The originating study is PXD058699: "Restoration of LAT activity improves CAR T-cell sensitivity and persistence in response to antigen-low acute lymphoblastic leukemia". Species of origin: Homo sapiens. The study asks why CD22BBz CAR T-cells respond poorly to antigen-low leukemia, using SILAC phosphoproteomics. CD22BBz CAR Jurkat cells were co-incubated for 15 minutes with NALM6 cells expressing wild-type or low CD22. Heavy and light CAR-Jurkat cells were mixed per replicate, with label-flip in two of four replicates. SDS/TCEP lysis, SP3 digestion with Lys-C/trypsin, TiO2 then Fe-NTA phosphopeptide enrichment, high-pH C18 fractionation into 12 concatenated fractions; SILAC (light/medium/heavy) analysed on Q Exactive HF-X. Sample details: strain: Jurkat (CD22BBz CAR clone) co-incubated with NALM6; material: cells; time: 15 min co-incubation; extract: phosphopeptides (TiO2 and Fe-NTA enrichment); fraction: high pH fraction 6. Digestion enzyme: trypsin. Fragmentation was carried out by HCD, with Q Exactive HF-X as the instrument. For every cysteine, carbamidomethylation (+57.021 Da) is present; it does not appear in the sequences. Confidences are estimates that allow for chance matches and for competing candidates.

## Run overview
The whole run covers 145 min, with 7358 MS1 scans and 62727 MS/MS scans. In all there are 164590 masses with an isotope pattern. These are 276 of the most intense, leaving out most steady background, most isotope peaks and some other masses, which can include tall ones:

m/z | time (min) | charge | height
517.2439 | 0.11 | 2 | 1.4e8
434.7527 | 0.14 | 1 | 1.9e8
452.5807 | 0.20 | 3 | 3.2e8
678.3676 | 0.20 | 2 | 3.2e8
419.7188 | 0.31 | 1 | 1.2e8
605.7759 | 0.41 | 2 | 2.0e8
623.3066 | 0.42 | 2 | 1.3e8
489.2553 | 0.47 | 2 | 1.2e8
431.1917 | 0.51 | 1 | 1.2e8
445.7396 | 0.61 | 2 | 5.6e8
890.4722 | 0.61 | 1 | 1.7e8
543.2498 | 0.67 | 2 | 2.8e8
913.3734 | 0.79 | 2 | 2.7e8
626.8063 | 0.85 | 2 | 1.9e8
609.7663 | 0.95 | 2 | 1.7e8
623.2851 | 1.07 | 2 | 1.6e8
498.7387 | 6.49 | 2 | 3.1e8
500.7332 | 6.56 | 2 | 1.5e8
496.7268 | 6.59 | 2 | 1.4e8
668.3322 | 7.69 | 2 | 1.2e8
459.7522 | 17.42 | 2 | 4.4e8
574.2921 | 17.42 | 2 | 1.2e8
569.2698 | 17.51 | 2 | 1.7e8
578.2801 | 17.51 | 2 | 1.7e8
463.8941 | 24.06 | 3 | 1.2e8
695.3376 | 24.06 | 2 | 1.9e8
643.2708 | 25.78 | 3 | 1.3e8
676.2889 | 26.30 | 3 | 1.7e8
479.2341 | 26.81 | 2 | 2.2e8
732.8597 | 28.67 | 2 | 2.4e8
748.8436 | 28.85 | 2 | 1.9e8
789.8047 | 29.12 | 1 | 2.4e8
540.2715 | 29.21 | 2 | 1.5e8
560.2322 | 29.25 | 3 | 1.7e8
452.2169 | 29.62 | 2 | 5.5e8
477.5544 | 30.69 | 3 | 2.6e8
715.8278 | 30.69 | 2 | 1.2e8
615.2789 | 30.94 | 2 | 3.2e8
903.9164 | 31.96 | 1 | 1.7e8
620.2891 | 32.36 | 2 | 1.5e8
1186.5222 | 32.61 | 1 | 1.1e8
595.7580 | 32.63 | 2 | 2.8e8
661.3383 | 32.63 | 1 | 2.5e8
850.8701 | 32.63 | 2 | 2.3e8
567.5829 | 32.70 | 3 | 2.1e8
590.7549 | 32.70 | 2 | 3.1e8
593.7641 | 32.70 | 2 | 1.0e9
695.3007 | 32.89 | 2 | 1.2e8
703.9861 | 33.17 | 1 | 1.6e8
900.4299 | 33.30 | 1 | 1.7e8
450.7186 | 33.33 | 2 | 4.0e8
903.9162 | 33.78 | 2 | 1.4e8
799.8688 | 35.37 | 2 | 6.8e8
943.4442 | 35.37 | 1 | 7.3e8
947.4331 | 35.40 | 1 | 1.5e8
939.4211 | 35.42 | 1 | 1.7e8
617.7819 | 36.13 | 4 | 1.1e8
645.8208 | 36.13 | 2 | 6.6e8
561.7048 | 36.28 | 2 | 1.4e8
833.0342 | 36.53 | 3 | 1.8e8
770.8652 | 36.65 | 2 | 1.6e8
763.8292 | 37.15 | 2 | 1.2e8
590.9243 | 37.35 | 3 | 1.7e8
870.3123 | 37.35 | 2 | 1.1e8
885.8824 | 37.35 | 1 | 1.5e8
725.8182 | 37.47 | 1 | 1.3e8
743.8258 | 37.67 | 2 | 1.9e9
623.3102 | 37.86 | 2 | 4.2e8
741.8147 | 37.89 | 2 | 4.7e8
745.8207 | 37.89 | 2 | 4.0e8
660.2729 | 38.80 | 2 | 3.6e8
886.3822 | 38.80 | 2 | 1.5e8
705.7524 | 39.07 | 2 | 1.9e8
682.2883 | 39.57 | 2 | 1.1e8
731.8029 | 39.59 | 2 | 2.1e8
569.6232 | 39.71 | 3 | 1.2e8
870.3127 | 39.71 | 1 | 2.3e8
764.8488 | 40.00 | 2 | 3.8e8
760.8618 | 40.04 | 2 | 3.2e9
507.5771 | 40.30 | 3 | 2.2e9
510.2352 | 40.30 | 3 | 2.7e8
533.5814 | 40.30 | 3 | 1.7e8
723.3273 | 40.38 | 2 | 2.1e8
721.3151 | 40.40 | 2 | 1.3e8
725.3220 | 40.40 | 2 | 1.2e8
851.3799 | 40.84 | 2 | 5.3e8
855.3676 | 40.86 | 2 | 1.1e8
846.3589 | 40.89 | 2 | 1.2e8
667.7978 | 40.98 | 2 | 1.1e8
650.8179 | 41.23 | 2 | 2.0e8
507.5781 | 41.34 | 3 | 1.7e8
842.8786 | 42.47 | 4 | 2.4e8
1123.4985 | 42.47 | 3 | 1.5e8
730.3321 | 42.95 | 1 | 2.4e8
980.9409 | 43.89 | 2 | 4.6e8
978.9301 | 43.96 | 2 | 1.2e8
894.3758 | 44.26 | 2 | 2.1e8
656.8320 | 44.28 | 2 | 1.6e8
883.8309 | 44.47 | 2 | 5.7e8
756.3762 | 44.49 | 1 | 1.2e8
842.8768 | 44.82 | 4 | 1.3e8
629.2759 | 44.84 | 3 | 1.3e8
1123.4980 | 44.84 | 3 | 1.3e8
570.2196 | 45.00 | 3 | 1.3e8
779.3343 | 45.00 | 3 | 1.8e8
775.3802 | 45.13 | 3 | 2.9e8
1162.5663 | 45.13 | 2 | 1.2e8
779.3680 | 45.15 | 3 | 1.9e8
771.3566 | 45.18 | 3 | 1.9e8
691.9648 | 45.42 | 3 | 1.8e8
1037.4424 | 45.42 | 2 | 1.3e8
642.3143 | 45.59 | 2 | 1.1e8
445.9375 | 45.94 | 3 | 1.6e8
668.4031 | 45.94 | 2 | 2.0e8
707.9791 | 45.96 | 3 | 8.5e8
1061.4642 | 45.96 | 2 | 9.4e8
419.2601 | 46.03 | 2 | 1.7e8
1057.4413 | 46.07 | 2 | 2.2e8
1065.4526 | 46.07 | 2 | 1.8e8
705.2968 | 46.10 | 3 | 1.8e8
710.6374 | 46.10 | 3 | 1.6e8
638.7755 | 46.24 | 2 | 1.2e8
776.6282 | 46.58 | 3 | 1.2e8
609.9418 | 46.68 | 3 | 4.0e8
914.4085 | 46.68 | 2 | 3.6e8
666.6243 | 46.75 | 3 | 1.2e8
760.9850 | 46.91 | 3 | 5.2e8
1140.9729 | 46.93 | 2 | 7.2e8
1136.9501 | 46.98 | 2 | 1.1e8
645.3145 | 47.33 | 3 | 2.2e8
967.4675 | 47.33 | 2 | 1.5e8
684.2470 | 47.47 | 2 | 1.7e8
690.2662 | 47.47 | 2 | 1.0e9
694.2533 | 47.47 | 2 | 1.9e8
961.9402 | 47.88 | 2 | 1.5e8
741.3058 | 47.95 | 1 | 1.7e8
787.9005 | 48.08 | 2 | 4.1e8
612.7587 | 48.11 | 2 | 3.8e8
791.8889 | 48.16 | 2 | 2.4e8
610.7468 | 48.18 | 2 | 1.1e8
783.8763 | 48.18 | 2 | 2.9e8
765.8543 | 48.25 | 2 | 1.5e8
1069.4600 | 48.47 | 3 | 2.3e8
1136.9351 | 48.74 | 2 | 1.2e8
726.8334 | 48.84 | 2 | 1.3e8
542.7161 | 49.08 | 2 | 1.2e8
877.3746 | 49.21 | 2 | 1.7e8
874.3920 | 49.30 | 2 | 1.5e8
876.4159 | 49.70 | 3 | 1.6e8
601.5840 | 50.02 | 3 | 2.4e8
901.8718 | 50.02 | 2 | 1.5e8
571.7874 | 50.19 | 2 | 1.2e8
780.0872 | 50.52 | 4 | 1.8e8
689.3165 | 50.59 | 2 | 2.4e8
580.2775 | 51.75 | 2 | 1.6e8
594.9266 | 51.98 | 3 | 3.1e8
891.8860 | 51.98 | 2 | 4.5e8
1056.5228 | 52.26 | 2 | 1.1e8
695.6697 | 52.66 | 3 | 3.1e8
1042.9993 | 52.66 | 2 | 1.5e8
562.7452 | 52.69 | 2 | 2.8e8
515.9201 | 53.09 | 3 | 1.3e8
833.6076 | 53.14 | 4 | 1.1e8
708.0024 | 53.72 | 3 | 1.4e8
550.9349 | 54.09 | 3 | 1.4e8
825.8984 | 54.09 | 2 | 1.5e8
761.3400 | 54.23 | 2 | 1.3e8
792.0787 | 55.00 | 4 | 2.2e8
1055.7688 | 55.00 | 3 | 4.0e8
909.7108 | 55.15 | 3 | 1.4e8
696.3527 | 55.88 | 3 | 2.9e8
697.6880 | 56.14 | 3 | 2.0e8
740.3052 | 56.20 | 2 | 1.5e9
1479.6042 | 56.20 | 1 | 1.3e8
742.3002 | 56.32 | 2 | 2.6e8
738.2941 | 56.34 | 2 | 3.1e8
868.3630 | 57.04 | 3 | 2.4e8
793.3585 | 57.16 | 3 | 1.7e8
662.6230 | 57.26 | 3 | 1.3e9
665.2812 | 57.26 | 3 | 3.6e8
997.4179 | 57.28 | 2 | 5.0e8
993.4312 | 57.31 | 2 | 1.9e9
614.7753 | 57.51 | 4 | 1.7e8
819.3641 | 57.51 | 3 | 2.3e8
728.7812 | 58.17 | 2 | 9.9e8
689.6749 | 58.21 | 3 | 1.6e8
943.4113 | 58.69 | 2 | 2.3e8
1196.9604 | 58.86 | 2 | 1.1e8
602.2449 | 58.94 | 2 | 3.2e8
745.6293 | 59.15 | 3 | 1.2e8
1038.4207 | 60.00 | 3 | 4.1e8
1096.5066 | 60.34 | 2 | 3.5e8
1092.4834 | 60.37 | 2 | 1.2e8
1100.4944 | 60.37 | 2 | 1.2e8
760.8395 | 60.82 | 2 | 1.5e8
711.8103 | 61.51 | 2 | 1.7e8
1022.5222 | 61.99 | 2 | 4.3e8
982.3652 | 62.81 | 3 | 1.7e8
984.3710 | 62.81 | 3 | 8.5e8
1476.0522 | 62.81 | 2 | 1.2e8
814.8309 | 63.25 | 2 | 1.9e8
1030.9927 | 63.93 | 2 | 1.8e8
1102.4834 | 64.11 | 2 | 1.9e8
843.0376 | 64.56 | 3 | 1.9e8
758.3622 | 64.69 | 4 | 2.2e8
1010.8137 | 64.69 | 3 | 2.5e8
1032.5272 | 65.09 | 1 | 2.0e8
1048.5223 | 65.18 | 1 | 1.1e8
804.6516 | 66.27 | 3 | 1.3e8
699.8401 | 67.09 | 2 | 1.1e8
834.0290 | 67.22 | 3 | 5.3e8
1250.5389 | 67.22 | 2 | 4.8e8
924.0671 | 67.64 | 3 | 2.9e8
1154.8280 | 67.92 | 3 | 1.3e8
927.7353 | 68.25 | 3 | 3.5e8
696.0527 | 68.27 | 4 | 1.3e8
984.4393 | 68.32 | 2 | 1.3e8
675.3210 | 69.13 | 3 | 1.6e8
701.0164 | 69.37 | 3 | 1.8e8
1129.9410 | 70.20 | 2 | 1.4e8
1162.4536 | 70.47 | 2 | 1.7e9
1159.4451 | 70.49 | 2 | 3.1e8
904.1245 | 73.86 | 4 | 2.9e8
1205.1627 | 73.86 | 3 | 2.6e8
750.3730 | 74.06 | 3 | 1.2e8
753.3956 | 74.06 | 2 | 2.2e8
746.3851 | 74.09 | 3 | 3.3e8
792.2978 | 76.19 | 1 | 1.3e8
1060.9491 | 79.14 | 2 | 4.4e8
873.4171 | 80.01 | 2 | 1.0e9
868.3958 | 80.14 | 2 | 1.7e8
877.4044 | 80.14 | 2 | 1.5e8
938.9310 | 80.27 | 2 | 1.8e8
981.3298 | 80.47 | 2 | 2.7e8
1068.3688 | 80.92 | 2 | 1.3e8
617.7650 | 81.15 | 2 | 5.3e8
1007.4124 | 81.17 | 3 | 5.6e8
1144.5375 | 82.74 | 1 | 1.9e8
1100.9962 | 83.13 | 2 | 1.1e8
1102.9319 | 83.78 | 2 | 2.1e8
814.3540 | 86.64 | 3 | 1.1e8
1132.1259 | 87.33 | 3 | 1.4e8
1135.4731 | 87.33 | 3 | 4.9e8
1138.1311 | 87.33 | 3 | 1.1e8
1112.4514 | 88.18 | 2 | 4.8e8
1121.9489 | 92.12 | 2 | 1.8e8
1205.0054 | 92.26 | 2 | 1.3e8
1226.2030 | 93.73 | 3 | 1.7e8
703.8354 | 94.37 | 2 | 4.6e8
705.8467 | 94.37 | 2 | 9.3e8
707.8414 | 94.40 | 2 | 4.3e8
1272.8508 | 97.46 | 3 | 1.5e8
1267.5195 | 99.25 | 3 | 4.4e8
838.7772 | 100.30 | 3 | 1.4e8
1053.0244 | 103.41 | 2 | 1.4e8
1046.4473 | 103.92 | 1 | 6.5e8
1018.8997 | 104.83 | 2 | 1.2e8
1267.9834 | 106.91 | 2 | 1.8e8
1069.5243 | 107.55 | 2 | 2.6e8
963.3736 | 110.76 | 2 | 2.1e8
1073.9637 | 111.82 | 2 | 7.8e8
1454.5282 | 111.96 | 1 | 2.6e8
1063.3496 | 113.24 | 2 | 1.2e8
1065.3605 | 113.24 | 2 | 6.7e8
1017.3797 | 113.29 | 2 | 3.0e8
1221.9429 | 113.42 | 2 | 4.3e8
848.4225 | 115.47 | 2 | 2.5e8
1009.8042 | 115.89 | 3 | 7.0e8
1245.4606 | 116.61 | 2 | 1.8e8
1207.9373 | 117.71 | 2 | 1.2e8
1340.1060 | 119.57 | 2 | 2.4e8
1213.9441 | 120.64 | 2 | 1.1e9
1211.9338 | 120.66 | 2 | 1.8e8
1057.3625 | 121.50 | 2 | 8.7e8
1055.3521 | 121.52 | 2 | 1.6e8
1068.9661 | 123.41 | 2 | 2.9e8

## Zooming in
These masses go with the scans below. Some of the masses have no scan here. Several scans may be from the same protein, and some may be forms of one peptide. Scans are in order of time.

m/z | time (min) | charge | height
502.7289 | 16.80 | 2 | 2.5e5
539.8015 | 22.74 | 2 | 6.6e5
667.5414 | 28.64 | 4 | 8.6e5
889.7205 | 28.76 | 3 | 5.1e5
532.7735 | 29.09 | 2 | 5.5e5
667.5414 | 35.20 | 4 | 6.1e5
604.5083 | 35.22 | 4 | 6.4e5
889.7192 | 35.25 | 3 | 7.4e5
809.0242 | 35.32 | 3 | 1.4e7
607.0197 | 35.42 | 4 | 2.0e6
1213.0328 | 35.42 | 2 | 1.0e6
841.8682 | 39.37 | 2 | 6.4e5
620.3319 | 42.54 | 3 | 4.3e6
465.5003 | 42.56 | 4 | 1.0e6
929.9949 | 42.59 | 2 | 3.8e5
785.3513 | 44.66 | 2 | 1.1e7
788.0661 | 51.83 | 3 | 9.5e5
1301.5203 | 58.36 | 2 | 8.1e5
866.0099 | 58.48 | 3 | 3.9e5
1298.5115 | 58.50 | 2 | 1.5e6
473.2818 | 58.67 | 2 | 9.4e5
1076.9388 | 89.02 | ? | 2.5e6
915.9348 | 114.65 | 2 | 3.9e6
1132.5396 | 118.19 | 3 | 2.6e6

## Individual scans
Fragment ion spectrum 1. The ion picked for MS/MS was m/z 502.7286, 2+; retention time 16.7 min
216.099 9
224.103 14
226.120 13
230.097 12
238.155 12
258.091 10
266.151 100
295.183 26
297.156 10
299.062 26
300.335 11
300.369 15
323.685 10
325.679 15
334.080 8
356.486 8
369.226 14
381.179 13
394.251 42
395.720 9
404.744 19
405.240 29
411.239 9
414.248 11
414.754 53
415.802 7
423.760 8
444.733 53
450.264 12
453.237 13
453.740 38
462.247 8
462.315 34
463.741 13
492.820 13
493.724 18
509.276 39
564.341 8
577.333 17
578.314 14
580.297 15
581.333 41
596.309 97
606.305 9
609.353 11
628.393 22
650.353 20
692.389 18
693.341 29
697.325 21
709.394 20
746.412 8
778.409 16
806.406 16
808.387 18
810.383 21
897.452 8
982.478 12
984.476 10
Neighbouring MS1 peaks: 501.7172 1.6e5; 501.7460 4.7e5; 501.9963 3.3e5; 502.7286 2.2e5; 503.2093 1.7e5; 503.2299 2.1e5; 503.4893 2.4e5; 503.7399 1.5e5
Best hit: QS(+79.97)LSDVNR(+6.02) (confident)
Ion assignments:
  295.183 y2
  394.251 y3
  453.740 prec-98^2+
  493.724 prec-18^2+
  509.276 y4
  596.309 y5
  709.394 y6
  778.409 y7-98

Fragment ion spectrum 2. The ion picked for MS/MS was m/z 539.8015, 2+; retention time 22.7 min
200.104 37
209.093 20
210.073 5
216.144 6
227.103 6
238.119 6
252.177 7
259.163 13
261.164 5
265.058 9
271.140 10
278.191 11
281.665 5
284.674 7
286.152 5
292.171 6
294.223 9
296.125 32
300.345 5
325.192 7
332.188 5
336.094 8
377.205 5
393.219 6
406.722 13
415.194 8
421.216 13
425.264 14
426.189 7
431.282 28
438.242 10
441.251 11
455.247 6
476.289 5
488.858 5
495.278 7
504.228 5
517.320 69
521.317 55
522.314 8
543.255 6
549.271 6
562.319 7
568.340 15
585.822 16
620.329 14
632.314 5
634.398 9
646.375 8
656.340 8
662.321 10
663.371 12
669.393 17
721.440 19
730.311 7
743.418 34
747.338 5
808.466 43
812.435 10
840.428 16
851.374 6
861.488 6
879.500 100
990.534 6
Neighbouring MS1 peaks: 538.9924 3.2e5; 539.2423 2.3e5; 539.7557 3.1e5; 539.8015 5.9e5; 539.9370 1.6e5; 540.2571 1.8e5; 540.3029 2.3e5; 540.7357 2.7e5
Best hit: AQASSIPVGSR(+6.02) (confident)
Ion assignments:
  200.104 b2
  261.164 y5^2+
  271.140 b3
  325.192 y3
  495.278 y10-18^2+
  521.317 y5
  634.398 y6
  721.440 y7
  808.466 y8
  861.488 y9-18
  879.500 y9
  990.534 y10-17

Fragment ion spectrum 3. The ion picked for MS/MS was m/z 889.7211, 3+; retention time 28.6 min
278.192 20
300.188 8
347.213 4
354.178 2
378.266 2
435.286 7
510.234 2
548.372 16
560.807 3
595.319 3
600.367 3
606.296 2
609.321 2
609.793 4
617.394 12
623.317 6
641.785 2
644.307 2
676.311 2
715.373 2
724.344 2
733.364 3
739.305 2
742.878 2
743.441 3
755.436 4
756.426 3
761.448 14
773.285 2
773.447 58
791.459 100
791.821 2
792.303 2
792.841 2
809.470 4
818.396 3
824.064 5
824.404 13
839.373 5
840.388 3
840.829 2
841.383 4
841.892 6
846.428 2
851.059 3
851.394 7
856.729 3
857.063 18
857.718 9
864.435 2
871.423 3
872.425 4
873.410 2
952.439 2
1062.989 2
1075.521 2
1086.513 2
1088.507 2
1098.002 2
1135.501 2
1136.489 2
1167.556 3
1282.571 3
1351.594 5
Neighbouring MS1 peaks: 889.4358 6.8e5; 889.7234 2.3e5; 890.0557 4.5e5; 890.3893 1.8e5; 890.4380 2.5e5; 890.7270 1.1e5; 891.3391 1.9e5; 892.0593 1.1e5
Best hit: R(+6.02)HPPDDDLSQDS(+79.97)PEQEASK(+4.03)S(+79.97)PR(+6.02) (fairly confident)
Ion assignments:
  278.192 y2
  300.188 b2
  347.213 y3-98
  560.807 y10-98^2+
  609.321 b5
  609.793 y10^2+
  641.785 b11^2+
  644.307 y11-98^2+
  676.311 b12-98^2+
  724.344 b6
  839.373 b7
  857.063 prec-98^3+
  864.435 y7
  952.439 b8
  1062.989 b19-98^2+
  1135.501 y20-98^2+
  1167.556 b10
  1282.571 b11
  1351.594 b12-98

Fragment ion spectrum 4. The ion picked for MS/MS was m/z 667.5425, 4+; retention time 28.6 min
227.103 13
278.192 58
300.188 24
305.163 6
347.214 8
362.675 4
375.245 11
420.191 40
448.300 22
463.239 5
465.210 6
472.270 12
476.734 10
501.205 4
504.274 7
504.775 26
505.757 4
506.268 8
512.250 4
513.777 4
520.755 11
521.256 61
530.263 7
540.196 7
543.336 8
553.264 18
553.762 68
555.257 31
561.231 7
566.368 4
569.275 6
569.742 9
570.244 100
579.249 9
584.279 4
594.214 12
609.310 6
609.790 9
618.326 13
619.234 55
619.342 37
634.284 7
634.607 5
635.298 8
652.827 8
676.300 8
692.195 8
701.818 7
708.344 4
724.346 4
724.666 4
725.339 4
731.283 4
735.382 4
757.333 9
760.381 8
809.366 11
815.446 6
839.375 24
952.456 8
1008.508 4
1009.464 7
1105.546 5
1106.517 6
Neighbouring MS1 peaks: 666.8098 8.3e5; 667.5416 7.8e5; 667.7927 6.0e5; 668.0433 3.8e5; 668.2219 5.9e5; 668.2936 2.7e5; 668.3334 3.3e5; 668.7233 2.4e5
The same neutral mass as scan 3, in a different charge state and at about the same time. Shared peaks include that scan's b2, b6, b7, b8, y2 and y10^2+.
Best hit: R(+6.02)HPPDDDLSQDS(+79.97)PEQEASK(+4.03)S(+79.97)PR(+6.02) (fairly confident); or R(+6.02)HPPDDDLSQDS(+79.97)PEQEAS(+79.97)K(+4.03)SPR(+6.02) (doubtful)
The peaks do not settle the modification site.
Ion assignments (top candidate):
  278.192 y2
  300.188 b2
  305.163 b5^2+
  347.214 y3-98
  362.675 b6^2+
  420.191 b7^2+
  476.734 b8^2+
  540.196 int(PPDDD)
  566.368 y5-98
  584.279 b10^2+
  609.790 y10^2+
  676.300 b12-98^2+
  701.818 y12-98^2+
  724.346 b6
  735.382 y6
  809.366 y14-98^2+
  839.375 b7
  952.456 b8

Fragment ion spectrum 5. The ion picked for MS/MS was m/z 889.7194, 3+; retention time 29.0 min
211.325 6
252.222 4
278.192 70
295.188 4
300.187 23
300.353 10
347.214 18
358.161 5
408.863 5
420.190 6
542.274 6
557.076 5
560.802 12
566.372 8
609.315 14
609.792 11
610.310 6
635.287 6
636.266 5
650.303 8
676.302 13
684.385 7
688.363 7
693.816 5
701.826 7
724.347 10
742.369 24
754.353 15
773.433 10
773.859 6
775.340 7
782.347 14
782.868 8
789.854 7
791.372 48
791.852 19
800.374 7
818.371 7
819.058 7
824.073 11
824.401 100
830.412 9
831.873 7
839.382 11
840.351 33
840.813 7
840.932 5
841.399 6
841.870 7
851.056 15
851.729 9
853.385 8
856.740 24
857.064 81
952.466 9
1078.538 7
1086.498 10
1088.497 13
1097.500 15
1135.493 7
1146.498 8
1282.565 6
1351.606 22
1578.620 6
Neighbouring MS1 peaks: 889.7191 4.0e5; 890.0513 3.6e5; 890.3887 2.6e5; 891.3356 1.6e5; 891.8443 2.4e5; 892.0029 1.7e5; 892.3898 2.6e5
The same neutral mass as scan 4, in a different charge state and at about the same time. Shared peaks include that scan's b2, b6, b7, b7^2+, b8, y2 and y10^2+.
Best hit: R(+6.02)HPPDDDLSQDS(+79.97)PEQEASK(+4.03)S(+79.97)PR(+6.02) (confident)
Ion assignments:
  278.192 y2
  300.187 b2
  347.214 y3-98
  420.190 b7^2+
  560.802 y10-98^2+
  566.372 y5-98
  609.315 b5
  609.792 y10^2+
  676.302 b12-98^2+
  701.826 y12-98^2+
  724.347 b6
  839.382 b7
  853.385 b15-98^2+
  857.064 prec-98^3+
  952.466 b8
  1135.493 y20-98^2+
  1146.498 b20-98^2+
  1282.565 b11
  1351.606 b12-98

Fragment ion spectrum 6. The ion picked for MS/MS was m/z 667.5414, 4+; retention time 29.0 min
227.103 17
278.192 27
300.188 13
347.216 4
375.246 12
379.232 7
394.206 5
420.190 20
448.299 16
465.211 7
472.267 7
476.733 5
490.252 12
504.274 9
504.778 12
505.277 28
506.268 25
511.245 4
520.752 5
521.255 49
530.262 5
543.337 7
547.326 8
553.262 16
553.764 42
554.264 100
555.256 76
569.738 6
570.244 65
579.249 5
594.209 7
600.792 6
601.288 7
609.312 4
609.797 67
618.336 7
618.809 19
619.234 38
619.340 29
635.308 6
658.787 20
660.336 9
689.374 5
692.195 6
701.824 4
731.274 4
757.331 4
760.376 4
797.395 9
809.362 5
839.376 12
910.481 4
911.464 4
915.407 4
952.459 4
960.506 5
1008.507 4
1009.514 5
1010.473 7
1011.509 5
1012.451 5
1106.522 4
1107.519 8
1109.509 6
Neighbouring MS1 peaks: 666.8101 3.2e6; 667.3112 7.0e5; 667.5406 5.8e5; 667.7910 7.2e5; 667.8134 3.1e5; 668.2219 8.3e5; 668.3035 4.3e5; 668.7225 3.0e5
Best hit: R(+6.02)HPPDDDLSQDS(+79.97)PEQEASK(+4.03)S(+79.97)PR(+6.02) (doubtful); or R(+6.02)HPPDDDLS(+79.97)QDSPEQEASK(+4.03)S(+79.97)PR(+6.02) (doubtful); or R(+6.02)HPPDDDLSQDS(+79.97)PEQEAS(+79.97)K(+4.03)SPR(+6.02) (doubtful); or R(+6.02)HPPDDDLSQDSPEQEAS(+79.97)K(+4.03)S(+79.97)PR(+6.02) (doubtful)
The peaks do not settle the modification site.
Ion assignments (top candidate):
  278.192 y2
  300.188 b2
  347.216 y3-98
  379.232 b3-18
  420.190 b7^2+
  476.733 b8^2+
  511.245 b9-18^2+
  600.792 y10-18^2+
  609.797 y10^2+
  809.362 y14-98^2+
  839.376 b7
  952.459 b8

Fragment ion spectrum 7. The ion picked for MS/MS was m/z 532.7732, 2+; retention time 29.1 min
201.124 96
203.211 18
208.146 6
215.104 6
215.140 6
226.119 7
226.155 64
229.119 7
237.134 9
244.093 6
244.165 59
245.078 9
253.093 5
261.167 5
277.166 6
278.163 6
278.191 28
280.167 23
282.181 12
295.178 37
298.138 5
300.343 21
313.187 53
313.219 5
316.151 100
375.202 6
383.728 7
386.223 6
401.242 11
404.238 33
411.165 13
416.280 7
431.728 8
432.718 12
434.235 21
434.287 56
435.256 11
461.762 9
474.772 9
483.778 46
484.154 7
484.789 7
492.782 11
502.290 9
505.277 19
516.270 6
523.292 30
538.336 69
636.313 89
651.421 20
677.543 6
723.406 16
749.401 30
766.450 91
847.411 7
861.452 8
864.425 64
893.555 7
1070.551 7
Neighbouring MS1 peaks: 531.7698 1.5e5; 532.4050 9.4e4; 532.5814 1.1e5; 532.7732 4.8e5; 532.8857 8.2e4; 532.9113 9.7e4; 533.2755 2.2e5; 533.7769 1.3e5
Best hit: TVDLPKS(+79.97)PK (confident)
Ion assignments:
  201.124 b2
  215.104 int(VD)
  226.155 y2-18
  229.119 int(DL)
  244.165 y2
  298.138 b3-18
  313.187 y3-98
  316.151 b3
  375.202 y6^2+
  383.728 y7-98^2+
  411.165 y3
  432.718 y7^2+
  538.336 y5-98
  636.313 y5
  651.421 y6-98
  723.406 b7-98
  749.401 y6
  766.450 y7-98
  864.425 y7

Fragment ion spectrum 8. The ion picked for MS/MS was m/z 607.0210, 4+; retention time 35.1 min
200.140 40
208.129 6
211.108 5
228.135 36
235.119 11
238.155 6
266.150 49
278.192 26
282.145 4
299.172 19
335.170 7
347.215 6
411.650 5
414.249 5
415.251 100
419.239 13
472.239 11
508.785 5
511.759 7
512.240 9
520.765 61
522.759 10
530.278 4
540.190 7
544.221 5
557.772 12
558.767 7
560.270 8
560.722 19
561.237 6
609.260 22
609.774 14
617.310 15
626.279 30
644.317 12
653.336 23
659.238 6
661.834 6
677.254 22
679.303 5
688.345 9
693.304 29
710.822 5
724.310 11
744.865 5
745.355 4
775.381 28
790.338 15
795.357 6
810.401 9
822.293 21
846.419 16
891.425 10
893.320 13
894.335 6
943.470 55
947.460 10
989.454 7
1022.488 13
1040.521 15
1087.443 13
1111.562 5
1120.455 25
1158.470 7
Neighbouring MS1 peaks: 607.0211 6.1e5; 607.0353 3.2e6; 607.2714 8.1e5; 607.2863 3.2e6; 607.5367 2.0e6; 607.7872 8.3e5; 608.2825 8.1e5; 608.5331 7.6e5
Best hit: HPPDDDLSQDSPEQEASK(+4.03)S(+79.97)PR(+6.02) (leaning); or HPPDDDLSQDSPEQEAS(+79.97)K(+4.03)SPR(+6.02) (doubtful)
The peaks do not settle the modification site.
Ion assignments (top candidate):
  235.119 b2
  278.192 y2
  347.215 y3-98
  544.221 b5-18
  659.238 b6-18
  661.834 y12-98^2+
  677.254 b6
  710.822 y12^2+
  790.338 b7
  846.419 y7-18
  1120.455 b10

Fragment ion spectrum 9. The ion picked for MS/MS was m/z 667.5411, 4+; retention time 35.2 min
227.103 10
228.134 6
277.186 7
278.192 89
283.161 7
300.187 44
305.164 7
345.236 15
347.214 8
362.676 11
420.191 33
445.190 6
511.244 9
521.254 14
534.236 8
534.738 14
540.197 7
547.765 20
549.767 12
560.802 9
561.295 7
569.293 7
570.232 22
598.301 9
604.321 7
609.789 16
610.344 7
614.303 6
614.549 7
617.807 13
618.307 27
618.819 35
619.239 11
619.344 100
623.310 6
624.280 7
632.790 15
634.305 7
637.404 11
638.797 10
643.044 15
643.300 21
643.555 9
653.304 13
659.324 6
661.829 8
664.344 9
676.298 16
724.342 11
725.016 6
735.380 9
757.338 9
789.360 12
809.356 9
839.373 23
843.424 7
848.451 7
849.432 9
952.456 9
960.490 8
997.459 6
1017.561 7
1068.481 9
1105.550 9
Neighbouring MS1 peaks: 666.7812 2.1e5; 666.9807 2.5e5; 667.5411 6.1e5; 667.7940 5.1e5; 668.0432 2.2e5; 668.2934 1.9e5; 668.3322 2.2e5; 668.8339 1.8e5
The same neutral mass as scan 5, in a different charge state, but 6 min later. A modification may sit on another residue here, which would move the fragments between the two sites. Recurring here: that scan's b2, b6, b7, b7^2+, b8, y2 and y10^2+.
Best hit: R(+6.02)HPPDDDLS(+79.97)QDSPEQEASK(+4.03)S(+79.97)PR(+6.02) (confident)
Ion assignments:
  227.103 int(PE)
  278.192 y2
  283.161 b2-17
  300.187 b2
  305.164 b5^2+
  347.214 y3-98
  362.676 b6^2+
  420.191 b7^2+
  445.190 y3
  511.244 b9-98^2+
  540.197 int(PPDDD)
  560.802 y10-98^2+
  604.321 y11-98^2+
  609.789 y10^2+
  632.790 b11-98^2+
  637.404 y6-98
  643.044 prec-98^4+
  643.300 prec-98^4+ isotope
  643.555 prec-98^4+ 2nd isotope
  653.304 y11^2+
  661.829 y12-98^2+
  664.344 y5
  676.298 b12-98^2+
  724.342 b6
  735.380 y6
  809.356 y14-98^2+
  839.373 b7
  952.456 b8

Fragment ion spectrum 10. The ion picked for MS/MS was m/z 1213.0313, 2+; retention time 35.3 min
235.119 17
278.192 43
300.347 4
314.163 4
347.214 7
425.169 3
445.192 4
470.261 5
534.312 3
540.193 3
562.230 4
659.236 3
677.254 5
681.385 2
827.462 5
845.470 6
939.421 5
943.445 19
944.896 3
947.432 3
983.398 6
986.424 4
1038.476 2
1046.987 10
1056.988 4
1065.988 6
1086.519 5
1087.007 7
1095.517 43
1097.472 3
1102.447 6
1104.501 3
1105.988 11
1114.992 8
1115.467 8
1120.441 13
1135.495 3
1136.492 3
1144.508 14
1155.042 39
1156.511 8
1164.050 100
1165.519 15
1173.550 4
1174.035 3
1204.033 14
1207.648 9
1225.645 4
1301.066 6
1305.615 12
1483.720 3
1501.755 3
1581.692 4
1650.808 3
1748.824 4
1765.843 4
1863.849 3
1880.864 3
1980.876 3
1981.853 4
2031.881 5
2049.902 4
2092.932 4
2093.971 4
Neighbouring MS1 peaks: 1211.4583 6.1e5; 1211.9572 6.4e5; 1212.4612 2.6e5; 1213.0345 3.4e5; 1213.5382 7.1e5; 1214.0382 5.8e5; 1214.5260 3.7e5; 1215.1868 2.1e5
Best hit: HPPDDDLSQDSPEQEASK(+4.03)S(+79.97)PR(+6.02) (fairly confident)
Ion assignments:
  235.119 b2
  278.192 y2
  314.163 b3-18
  347.214 y3-98
  425.169 int(PPDD)
  445.192 y3
  540.193 int(PPDDD)
  562.230 b5
  659.236 b6-18
  677.254 b6
  1046.987 y19-98^2+
  1095.517 y20-98^2+
  1102.447 b10-18
  1104.501 y9-17
  1120.441 b10
  1135.495 y20-18^2+
  1144.508 y20^2+
  1164.050 prec-98^2+
  1204.033 prec-18^2+
  1207.648 y11-98
  1305.615 y11
  1748.824 y15
  1765.843 y16-98
  1863.849 y16
  1880.864 y17-98
  1980.876 b18
  2049.902 b19-98

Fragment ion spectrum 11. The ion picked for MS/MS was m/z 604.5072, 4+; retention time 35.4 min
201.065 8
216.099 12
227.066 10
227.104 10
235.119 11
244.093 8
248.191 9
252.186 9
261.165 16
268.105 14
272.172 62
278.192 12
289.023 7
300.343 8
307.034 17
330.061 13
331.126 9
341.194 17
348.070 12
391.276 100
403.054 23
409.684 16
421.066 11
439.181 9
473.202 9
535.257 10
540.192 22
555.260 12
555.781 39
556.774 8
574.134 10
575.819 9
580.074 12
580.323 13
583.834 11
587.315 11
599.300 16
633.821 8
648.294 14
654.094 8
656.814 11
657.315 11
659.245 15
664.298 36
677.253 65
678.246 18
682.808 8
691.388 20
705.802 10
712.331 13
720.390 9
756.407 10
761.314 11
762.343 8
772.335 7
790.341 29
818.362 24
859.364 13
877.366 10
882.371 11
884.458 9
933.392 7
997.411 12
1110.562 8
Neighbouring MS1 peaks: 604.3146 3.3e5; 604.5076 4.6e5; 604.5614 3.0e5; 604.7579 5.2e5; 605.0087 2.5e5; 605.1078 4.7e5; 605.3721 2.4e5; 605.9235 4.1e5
Best hit: HPPDDDLSQDSPEQEASKS(+79.97)PR (fairly confident)
Ion assignments:
  235.119 b2
  272.172 y2
  331.126 int(SQD)
  341.194 y3-98
  439.181 b8^2+
  540.192 int(PPDDD)
  555.781 y10-98^2+
  599.300 y11-98^2+
  648.294 y11^2+
  656.814 y12-98^2+
  657.315 y12-98^2+ isotope
  659.245 b6-18
  677.253 b6
  705.802 y12^2+
  756.407 y7-98
  761.314 y13-17^2+
  762.343 a7
  772.335 b7-18
  790.341 b7
  859.364 b8-18
  877.366 b8
  884.458 y8-98
  1110.562 y10-98

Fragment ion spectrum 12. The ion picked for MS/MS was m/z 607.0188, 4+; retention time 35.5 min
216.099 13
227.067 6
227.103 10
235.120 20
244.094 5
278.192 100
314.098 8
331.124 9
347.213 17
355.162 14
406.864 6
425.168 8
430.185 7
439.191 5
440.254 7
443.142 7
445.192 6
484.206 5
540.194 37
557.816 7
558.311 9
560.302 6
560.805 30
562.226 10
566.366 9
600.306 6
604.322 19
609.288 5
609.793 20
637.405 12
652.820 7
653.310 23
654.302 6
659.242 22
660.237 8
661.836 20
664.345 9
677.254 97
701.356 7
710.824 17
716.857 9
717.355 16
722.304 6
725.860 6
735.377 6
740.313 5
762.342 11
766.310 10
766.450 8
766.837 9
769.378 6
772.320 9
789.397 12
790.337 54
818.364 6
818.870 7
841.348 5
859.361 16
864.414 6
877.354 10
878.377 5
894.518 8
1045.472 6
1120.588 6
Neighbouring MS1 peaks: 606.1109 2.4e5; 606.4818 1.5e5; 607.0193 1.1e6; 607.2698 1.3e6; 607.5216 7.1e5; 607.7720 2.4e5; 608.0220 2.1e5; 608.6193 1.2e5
Same neutral mass as scan 10, at another charge and at about the same time. Recurring here: scan 10's b2, b5, b6, y2 and y3.
Best hit: HPPDDDLSQDSPEQEASK(+4.03)S(+79.97)PR(+6.02) (confident)
Ion assignments:
  216.099 int(SQ)
  227.103 int(PE)
  235.120 b2
  244.094 int(QD)
  278.192 y2
  331.124 int(SQD)
  347.213 y3-98
  355.162 int(PEQ)
  406.864 y10^3+
  425.168 int(PPDD)
  430.185 b8-18^2+
  439.191 b8^2+
  443.142 int(PDDD)
  445.192 y3
  484.206 int(PEQE)
  540.194 int(PPDDD)
  560.805 y10-98^2+
  562.226 b5
  566.366 y5-98
  604.322 y11-98^2+
  609.793 y10^2+
  637.405 y6-98
  653.310 y11^2+
  659.242 b6-18
  661.836 y12-98^2+
  664.345 y5
  677.254 b6
  710.824 y12^2+
  725.860 y13-98^2+
  735.377 y6
  762.342 a7
  766.450 y7-98
  769.378 y14-98^2+
  772.320 b7-18
  790.337 b7
  818.364 y14^2+
  818.870 y14^2+ isotope
  859.361 b8-18
  864.414 y7

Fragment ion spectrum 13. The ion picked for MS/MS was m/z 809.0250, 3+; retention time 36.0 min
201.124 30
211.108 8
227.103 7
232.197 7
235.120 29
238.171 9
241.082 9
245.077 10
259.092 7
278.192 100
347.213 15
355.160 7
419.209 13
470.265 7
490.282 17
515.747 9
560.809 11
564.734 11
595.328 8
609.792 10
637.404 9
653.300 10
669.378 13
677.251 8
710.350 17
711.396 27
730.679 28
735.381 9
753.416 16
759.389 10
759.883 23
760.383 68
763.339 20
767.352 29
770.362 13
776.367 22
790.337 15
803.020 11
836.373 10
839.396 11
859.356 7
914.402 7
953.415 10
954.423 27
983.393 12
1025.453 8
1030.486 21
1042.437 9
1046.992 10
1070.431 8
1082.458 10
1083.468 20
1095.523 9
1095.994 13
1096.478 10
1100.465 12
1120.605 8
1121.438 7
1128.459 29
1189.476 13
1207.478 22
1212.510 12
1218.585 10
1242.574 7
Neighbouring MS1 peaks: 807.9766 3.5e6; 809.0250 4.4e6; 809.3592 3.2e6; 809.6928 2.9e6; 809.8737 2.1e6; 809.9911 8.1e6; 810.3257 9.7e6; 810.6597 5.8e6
The same neutral mass as scan 10, at another charge. Shared peaks include that scan's b2, b6 and y2.
Best hit: HPPDDDLSQDSPEQEASK(+4.03)S(+79.97)PR(+6.02) (fairly confident)
Ion assignments:
  235.120 b2
  278.192 y2
  347.213 y3-98
  355.160 int(PEQ)
  560.809 y10-98^2+
  609.792 y10^2+
  637.404 y6-98
  653.300 y11^2+
  677.251 b6
  735.381 y6
  763.339 y20^3+
  776.367 prec-98^3+
  790.337 b7
  803.020 prec-18^3+
  859.356 b8-18
  1025.453 b19-98^2+
  1046.992 y19-98^2+
  1095.523 y20-98^2+
  1095.994 y19^2+
  1120.605 y10-98
  1189.476 b11-18
  1207.478 b11
  1218.585 y10

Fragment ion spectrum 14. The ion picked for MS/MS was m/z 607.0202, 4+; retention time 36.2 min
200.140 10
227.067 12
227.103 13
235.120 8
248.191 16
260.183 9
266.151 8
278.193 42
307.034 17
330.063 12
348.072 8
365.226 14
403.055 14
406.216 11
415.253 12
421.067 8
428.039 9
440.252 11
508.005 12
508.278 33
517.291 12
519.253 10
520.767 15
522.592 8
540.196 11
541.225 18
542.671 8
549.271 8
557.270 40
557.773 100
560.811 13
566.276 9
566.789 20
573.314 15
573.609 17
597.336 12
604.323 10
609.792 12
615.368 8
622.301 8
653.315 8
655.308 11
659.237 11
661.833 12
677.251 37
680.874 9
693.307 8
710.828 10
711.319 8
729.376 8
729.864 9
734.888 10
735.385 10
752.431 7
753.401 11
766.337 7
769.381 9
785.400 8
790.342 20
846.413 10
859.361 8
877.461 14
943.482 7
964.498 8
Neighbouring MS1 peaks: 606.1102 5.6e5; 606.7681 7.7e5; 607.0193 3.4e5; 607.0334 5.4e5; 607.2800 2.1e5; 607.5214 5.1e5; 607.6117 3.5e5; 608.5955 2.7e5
Same neutral mass as scan 13, in a different charge state and at about the same time. A modification may sit on another residue here, which would move the fragments between the two sites. The peaks in common include scan 13's b2, b6, b7, y2, y6, y10^2+ and y11^2+.
Best hit: HPPDDDLSQDSPEQEAS(+79.97)K(+4.03)SPR(+6.02) (leaning); or HPPDDDLSQDSPEQEASK(+4.03)S(+79.97)PR(+6.02) (doubtful)
The peaks do not settle the modification site.
Ion assignments (top candidate):
  235.120 b2
  260.183 y2-18
  278.193 y2
  365.226 y3
  540.196 int(PPDDD)
  560.811 y10-98^2+
  604.323 y11-98^2+
  609.792 y10^2+
  653.315 y11^2+
  659.237 b6-18
  661.833 y12-98^2+
  677.251 b6
  710.828 y12^2+
  735.385 y6
  766.337 y13-17^2+
  769.381 y14-98^2+
  790.342 b7
  846.413 y7-18
  859.361 b8-18

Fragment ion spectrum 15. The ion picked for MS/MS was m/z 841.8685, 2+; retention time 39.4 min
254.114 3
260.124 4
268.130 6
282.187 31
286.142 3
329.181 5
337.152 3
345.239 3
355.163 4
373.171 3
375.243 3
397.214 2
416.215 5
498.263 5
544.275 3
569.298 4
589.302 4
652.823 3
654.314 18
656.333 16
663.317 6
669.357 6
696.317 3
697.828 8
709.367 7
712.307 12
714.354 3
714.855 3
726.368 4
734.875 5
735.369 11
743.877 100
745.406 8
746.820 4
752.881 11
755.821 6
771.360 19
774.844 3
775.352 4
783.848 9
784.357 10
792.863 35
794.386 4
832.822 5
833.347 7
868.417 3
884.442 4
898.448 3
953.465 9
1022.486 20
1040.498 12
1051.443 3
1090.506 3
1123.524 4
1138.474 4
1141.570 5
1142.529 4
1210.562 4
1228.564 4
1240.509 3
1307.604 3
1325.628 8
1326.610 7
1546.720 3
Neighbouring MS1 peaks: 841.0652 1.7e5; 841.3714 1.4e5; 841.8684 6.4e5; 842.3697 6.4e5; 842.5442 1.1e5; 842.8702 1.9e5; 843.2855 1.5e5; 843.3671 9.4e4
Best hit: TASPSTSS(+79.97)IDSATDTR(+6.02) (confident)
Ion assignments:
  260.124 b3
  268.130 int(PST-18)
  282.187 y2
  286.142 int(PST)
  373.171 int(SPST)
  397.214 y3
  498.263 y4
  569.298 y5
  656.333 y6
  663.317 y13-98^2+
  712.307 y13^2+
  746.820 y14-18^2+
  755.821 y14^2+
  771.360 y7
  833.347 prec-17^2+
  884.442 y8
  953.465 y9-98
  1040.498 y10-98
  1051.443 y9
  1138.474 y10
  1325.628 y13-98

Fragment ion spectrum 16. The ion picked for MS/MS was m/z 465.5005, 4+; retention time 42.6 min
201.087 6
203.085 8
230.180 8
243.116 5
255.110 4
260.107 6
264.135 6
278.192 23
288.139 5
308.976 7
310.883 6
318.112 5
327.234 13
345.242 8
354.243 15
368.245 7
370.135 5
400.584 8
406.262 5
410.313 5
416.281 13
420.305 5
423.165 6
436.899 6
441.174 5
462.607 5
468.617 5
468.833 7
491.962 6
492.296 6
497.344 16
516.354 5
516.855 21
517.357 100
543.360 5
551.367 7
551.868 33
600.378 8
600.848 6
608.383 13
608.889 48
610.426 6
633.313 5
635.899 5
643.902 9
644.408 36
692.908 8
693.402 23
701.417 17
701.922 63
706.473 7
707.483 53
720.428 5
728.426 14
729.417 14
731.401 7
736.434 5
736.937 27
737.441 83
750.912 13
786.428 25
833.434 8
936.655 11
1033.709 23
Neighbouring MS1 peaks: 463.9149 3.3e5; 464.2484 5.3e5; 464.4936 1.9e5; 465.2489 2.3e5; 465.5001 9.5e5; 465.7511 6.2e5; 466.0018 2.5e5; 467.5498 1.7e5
Best hit: VGMADANS(+79.97)PPK(+4.03)PLSK(+4.03)PR(+6.02) (confident)
Ion assignments:
  203.085 int(MA)
  230.180 int(PK(+4.03))
  260.107 int(GMA)
  278.192 y2
  288.139 b3
  318.112 int(MAD)
  327.234 int(PPK(+4.03))
  345.242 y9^3+
  354.243 y6^2+
  410.313 y3
  420.305 y7^2+
  462.607 y12^3+
  468.833 y8^2+
  497.344 y4
  517.357 y9^2+
  551.868 y10-98^2+
  608.889 y11-98^2+
  610.426 y5
  644.408 y12-98^2+
  693.402 y12^2+
  701.922 y13-98^2+
  707.483 y6
  737.441 y14-98^2+
  750.912 y13^2+
  786.428 y14^2+
  936.655 y8
  1033.709 y9

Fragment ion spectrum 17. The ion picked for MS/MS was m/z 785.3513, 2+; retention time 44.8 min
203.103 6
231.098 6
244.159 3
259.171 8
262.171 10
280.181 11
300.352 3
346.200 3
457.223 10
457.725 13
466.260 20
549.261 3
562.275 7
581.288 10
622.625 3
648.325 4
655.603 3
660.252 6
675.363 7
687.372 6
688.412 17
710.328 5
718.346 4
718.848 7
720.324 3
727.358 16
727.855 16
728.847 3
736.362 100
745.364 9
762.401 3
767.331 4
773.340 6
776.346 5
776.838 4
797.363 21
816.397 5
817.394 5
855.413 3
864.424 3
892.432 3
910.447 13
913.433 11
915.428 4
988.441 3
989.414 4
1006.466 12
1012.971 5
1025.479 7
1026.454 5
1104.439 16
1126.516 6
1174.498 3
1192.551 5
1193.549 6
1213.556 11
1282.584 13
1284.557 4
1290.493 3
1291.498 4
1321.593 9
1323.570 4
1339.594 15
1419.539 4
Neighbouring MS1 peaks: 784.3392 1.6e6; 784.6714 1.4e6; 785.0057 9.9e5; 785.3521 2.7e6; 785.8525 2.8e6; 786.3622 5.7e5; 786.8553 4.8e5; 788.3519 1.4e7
Best hit: K(+4.03)GS(+79.97)STDISEDWEK(+4.03) (fairly confident); or K(+4.03)GSS(+79.97)TDISEDWEK(+4.03) (doubtful)
The peaks do not settle the modification site.
Ion assignments (top candidate):
  259.171 b3-98
  262.171 y2-18
  280.181 y2
  346.200 b4-98
  466.260 y3
  562.275 b6-98
  581.288 y4
  660.252 b6
  675.363 b7-98
  710.328 y5
  736.362 prec-98^2+
  762.401 b8-98
  773.340 b7
  776.346 prec-18^2+
  776.838 prec-17^2+
  797.363 y6
  892.432 y7-18
  910.447 y7
  989.414 b9
  1006.466 b10-98
  1025.479 y8
  1104.439 b10
  1126.516 y9
  1192.551 b11-98
  1193.549 b11-98 isotope
  1213.556 y10
  1282.584 y11-98
  1321.593 b12-98
  1339.594 y12-98

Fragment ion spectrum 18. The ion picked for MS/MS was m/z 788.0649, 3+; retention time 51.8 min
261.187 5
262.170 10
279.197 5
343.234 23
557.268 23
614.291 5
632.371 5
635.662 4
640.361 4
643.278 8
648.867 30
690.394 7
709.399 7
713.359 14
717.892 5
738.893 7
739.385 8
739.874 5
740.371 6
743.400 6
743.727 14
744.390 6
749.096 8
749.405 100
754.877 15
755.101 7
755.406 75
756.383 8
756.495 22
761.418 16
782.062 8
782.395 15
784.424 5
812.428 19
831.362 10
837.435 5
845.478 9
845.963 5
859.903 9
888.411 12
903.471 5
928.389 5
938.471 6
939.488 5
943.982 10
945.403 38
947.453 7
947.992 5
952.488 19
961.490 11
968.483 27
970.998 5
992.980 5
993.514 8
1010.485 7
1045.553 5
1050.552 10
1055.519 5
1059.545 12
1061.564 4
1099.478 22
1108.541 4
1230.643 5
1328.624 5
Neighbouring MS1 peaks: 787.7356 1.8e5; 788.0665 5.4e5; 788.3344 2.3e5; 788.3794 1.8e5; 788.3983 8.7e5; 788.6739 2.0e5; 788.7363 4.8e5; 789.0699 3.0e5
Best hit: R(+6.02)DYSDSTNPGPPK(+4.03)T(+79.97)PPIAVQK(+4.03) (leaning)
Ion assignments:
  261.187 y2-18
  262.170 y2-17
  279.197 y2
  632.371 y11^2+
  643.278 b5
  709.399 y13^2+
  713.359 b13^2+
  754.877 b14-98^2+
  755.406 prec-98^3+
  756.495 y7
  782.062 prec-18^3+
  782.395 prec-17^3+
  831.362 b7
  928.389 b8-17
  943.982 b18-98^2+
  945.403 b8
  952.488 y18-18^2+
  961.490 y18^2+
  992.980 b18^2+
  993.514 b19-98^2+
  1099.478 b10

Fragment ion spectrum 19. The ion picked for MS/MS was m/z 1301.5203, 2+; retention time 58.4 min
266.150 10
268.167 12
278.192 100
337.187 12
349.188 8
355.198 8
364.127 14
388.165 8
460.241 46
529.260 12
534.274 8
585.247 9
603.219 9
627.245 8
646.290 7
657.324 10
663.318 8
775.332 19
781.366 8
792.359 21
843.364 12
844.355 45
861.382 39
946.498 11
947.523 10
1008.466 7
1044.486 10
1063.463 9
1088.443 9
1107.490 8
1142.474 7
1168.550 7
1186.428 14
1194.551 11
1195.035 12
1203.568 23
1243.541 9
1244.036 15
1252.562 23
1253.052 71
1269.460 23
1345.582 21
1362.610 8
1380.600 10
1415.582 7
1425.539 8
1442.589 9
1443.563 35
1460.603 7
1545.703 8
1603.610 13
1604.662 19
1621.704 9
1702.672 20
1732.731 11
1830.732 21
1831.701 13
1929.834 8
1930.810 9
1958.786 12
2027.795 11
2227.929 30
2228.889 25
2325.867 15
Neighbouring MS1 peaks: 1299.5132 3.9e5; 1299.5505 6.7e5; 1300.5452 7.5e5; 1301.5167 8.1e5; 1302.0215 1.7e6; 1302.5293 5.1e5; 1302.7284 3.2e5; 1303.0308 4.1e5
Best hit: QGADR(+6.02)EES(+79.97)PM(+15.99)TGVCVQQS(+79.97)PVASS (fairly confident)
Ion assignments:
  268.167 int(PVA)
  355.198 int(PVAS)
  364.127 int(S(+79.97)PV)
  388.165 int(CVQ)
  460.241 y5
  529.260 y6-98
  534.274 b5
  627.245 y6
  646.290 b6-17
  657.324 y7-98
  663.318 b6
  775.332 b7-17
  792.359 b7
  861.382 b8-98
  1044.486 y10-98
  1142.474 y10
  1186.428 b10-17
  1362.610 b13-98
  1442.589 b13-18
  1443.563 b13-17
  1460.603 b13
  1545.703 y15-98
  1603.610 b14-17
  1621.704 b15-98
  1702.672 b15-17
  1830.732 b16-17
  1958.786 b17-17

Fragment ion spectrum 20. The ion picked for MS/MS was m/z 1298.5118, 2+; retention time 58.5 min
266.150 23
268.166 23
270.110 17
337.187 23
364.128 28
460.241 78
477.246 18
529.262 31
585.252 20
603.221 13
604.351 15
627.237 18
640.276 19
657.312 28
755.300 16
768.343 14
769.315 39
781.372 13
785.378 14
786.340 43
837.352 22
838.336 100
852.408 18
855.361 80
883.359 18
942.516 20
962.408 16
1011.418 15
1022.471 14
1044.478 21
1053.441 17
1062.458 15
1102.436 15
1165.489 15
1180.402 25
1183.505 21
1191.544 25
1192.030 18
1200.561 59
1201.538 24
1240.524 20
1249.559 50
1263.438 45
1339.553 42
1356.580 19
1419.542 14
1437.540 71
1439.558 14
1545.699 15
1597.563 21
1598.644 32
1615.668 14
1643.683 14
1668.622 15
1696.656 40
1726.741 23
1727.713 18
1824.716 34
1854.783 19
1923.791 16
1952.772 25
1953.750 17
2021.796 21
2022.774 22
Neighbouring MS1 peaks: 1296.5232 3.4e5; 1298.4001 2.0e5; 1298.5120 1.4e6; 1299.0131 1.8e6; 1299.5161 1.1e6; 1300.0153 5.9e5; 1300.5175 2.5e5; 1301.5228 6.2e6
Compared with scan 19, the neutral mass is about 6.02 Da lighter. Recurring here: that scan's y5 and y6. Moved by the same mass: that scan's b7 to 786.340.
Best hit: QGADREES(+79.97)PM(+15.99)TGVCVQQS(+79.97)PVASS (fairly confident)
Ion assignments:
  268.166 int(PVA)
  364.128 int(S(+79.97)PV)
  460.241 y5
  529.262 y6-98
  627.237 y6
  640.276 b6-17
  755.300 y7
  769.315 b7-17
  785.378 y8-98
  786.340 b7
  855.361 b8-98
  883.359 y8
  1044.478 y10-98
  1180.402 b10-17
  1200.561 y12-98
  1356.580 b13-98
  1437.540 b13-17
  1545.699 y15-98
  1597.563 b14-17
  1643.683 y15
  1952.772 b17-17

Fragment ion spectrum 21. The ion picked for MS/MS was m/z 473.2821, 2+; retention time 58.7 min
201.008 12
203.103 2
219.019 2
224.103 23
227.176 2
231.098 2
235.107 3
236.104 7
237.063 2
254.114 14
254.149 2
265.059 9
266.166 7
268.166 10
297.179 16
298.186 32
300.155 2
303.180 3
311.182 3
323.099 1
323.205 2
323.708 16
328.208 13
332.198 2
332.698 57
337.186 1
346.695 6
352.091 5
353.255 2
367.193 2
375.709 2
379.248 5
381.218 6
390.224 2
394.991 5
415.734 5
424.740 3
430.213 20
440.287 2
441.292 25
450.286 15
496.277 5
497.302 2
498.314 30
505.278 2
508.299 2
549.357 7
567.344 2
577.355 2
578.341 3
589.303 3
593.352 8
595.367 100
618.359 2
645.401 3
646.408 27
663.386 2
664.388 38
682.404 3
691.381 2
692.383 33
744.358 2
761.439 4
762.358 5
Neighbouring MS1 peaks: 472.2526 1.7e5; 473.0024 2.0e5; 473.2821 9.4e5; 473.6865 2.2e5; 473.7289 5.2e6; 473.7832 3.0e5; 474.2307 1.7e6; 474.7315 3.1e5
Best hit: EGLPVALDK(+4.03) (leaning)
Ion assignments:
  266.166 y2
  300.155 b3
  323.708 y6^2+
  379.248 y3
  450.286 y4
  496.277 b5
  549.357 y5
  646.408 y6

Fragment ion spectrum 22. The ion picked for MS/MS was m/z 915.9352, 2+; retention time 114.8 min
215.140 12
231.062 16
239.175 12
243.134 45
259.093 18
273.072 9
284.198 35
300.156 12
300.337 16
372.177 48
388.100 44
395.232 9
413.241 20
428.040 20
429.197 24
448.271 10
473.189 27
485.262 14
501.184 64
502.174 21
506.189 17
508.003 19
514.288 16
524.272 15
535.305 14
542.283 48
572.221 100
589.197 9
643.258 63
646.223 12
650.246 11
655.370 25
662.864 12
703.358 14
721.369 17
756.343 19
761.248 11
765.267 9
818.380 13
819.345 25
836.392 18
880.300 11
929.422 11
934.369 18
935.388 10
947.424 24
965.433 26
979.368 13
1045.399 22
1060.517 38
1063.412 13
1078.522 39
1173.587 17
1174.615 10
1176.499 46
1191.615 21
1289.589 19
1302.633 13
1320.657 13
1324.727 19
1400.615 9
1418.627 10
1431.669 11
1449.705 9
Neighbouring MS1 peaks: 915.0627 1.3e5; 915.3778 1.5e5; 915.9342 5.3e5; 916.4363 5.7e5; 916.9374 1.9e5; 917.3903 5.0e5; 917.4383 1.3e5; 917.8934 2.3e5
Best hit: GIIEEIIEDGESS(+79.97)EVK(+4.03) (fairly confident); or GIIEEIIEDGES(+79.97)SEVK(+4.03) (doubtful)
The peaks do not settle the modification site.
Ion assignments (top candidate):
  284.198 b3
  372.177 int(IEE)
  395.232 b4-18
  413.241 b4
  448.271 y4-98
  485.262 int(IIEE)
  514.288 a5
  524.272 b5-18
  535.305 y5-98
  542.283 b5
  655.370 b6
  721.369 y7-98
  819.345 y7
  836.392 y8-98
  934.369 y8
  965.433 y9-98
  1045.399 y9-18
  1063.412 y9
  1078.522 y10-98
  1176.499 y10
  1191.615 y11-98
  1289.589 y11
  1320.657 y12-98
  1400.615 y12-18
  1418.627 y12
  1449.705 y13-98

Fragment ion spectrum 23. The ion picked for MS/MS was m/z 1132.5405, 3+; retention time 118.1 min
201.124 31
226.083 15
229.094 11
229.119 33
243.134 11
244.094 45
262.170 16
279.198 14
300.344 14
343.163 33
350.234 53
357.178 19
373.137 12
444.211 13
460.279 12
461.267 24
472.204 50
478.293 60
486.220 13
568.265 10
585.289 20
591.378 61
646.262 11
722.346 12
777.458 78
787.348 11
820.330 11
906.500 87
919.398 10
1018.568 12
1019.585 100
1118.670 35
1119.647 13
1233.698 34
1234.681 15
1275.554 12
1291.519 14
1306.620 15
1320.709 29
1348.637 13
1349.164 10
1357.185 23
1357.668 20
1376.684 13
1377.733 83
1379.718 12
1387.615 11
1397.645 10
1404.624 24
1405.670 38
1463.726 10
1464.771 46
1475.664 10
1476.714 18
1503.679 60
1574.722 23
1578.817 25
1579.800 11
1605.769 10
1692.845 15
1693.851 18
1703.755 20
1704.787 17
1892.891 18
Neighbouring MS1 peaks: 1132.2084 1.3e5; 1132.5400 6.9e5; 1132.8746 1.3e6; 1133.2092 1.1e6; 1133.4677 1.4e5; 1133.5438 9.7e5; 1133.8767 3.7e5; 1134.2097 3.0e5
Best hit: VENELSDS(+79.97)VTHIVAENNSGSDVLEWLQAQK(+4.03) (leaning); or VENELSDSVT(+79.97)HIVAENNSGSDVLEWLQAQK(+4.03) (doubtful)
The peaks do not settle the modification site.
Ion assignments (top candidate):
  201.124 a2
  226.083 int(EN-18)
  229.094 int(NN)
  229.119 b2
  243.134 int(EL)
  244.094 int(EN)
  262.170 y2-17
  279.198 y2
  343.163 b3
  350.234 y3
  357.178 int(NEL)
  373.137 int(ENE)
  444.211 a4
  460.279 y4-18
  461.267 y4-17
  472.204 b4
  478.293 y4
  486.220 int(ENEL)
  568.265 b5-17
  585.289 b5
  591.378 y5
  646.262 b11^2+
  777.458 y6
  787.348 b7
  906.500 y7
  1019.585 y8
  1118.670 y9
  1233.698 y10
  1291.519 b11
  1306.620 b12-98
  1320.709 y11
  1357.185 y25-98^2+
  1377.733 y12
  1397.645 y25-17^2+
  1404.624 b12
  1464.771 y13
  1476.714 b14-98
  1503.679 b13
  1574.722 b14
  1578.817 y14
  1605.769 b15-98
  1692.845 y15
  1693.851 y15 isotope
  1703.755 b15

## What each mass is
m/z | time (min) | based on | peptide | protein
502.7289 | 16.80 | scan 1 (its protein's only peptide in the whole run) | QS(+79.97)LSDVNR(+6.02) | PAPOLG (rests on one peptide)
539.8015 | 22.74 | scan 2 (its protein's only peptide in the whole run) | AQASSIPVGSR(+6.02) | TBCB (rests on one peptide)
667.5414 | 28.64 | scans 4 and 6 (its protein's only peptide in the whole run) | R(+6.02)HPPDDDLSQDS(+79.97)PEQEASK(+4.03)S(+79.97)PR(+6.02) (site uncertain) | FOXJ2 (rests on one peptide)
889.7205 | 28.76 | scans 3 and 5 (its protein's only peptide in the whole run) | R(+6.02)HPPDDDLSQDS(+79.97)PEQEASK(+4.03)S(+79.97)PR(+6.02) | FOXJ2 (rests on one peptide)
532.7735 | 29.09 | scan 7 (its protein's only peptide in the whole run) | TVDLPKS(+79.97)PK | THEMIS (rests on one peptide)
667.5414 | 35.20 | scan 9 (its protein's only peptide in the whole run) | R(+6.02)HPPDDDLS(+79.97)QDSPEQEASK(+4.03)S(+79.97)PR(+6.02) | FOXJ2 (rests on one peptide)
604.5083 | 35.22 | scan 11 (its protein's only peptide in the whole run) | HPPDDDLSQDSPEQEASKS(+79.97)PR | FOXJ2 (rests on one peptide)
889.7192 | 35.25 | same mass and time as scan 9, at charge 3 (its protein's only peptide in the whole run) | R(+6.02)HPPDDDLS(+79.97)QDSPEQEASK(+4.03)S(+79.97)PR(+6.02) | FOXJ2 (rests on one peptide)
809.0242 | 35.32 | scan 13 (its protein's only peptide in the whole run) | HPPDDDLSQDSPEQEASK(+4.03)S(+79.97)PR(+6.02) | FOXJ2 (rests on one peptide)
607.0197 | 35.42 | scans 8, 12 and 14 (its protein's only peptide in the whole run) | HPPDDDLSQDSPEQEASK(+4.03)S(+79.97)PR(+6.02) | FOXJ2 (rests on one peptide)
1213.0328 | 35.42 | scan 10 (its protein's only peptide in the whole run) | HPPDDDLSQDSPEQEASK(+4.03)S(+79.97)PR(+6.02) | FOXJ2 (rests on one peptide)
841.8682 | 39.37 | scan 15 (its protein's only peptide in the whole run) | TASPSTSS(+79.97)IDSATDTR(+6.02) | ACAP3 (rests on one peptide)
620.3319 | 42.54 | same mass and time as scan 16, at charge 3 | VGMADANS(+79.97)PPK(+4.03)PLSK(+4.03)PR(+6.02) | DNMT1
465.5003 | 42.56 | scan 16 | VGMADANS(+79.97)PPK(+4.03)PLSK(+4.03)PR(+6.02) | DNMT1
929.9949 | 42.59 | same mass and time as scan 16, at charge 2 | VGMADANS(+79.97)PPK(+4.03)PLSK(+4.03)PR(+6.02) | DNMT1
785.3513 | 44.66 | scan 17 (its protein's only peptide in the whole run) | K(+4.03)GS(+79.97)STDISEDWEK(+4.03) (site uncertain) | BSDC1 (rests on one peptide)
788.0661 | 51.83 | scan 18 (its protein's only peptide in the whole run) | R(+6.02)DYSDSTNPGPPK(+4.03)T(+79.97)PPIAVQK(+4.03) (uncertain) | DNTT, if the peptide is right (rests on one peptide)
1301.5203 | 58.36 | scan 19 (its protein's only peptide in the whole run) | QGADR(+6.02)EES(+79.97)PM(+15.99)TGVCVQQS(+79.97)PVASS | DYRK1A (rests on one peptide)
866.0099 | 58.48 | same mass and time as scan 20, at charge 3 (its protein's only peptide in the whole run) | QGADREES(+79.97)PM(+15.99)TGVCVQQS(+79.97)PVASS | DYRK1A (rests on one peptide)
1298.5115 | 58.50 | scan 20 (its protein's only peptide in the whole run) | QGADREES(+79.97)PM(+15.99)TGVCVQQS(+79.97)PVASS | DYRK1A (rests on one peptide)
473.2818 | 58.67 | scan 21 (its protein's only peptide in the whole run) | EGLPVALDK(+4.03) (uncertain) | RTRAF, if the peptide is right (rests on one peptide)
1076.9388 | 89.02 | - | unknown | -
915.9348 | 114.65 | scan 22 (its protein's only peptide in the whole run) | GIIEEIIEDGESS(+79.97)EVK(+4.03) (site uncertain) | DNTT (rests on one peptide)
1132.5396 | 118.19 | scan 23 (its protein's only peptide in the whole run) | VENELSDS(+79.97)VTHIVAENNSGSDVLEWLQAQK(+4.03) (site uncertain) | DNTT (rests on one peptide)

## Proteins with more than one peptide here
- Scans 3, 4, 5, 9, 10, 11, 12, 13 and 14: 2 peptides of Forkhead box protein J2 (FOXJ2, Q9P0K8). These scans cover residues 153-174 of its 574 residues. Scans 6 and 8 may belong here too.
- Scans 22 and 23: 2 peptides of DNA nucleotidylexotransferase (DNTT, P04053). These scans cover residues 63-92 and 223-238 of its 509 residues. Scan 18 may belong here too.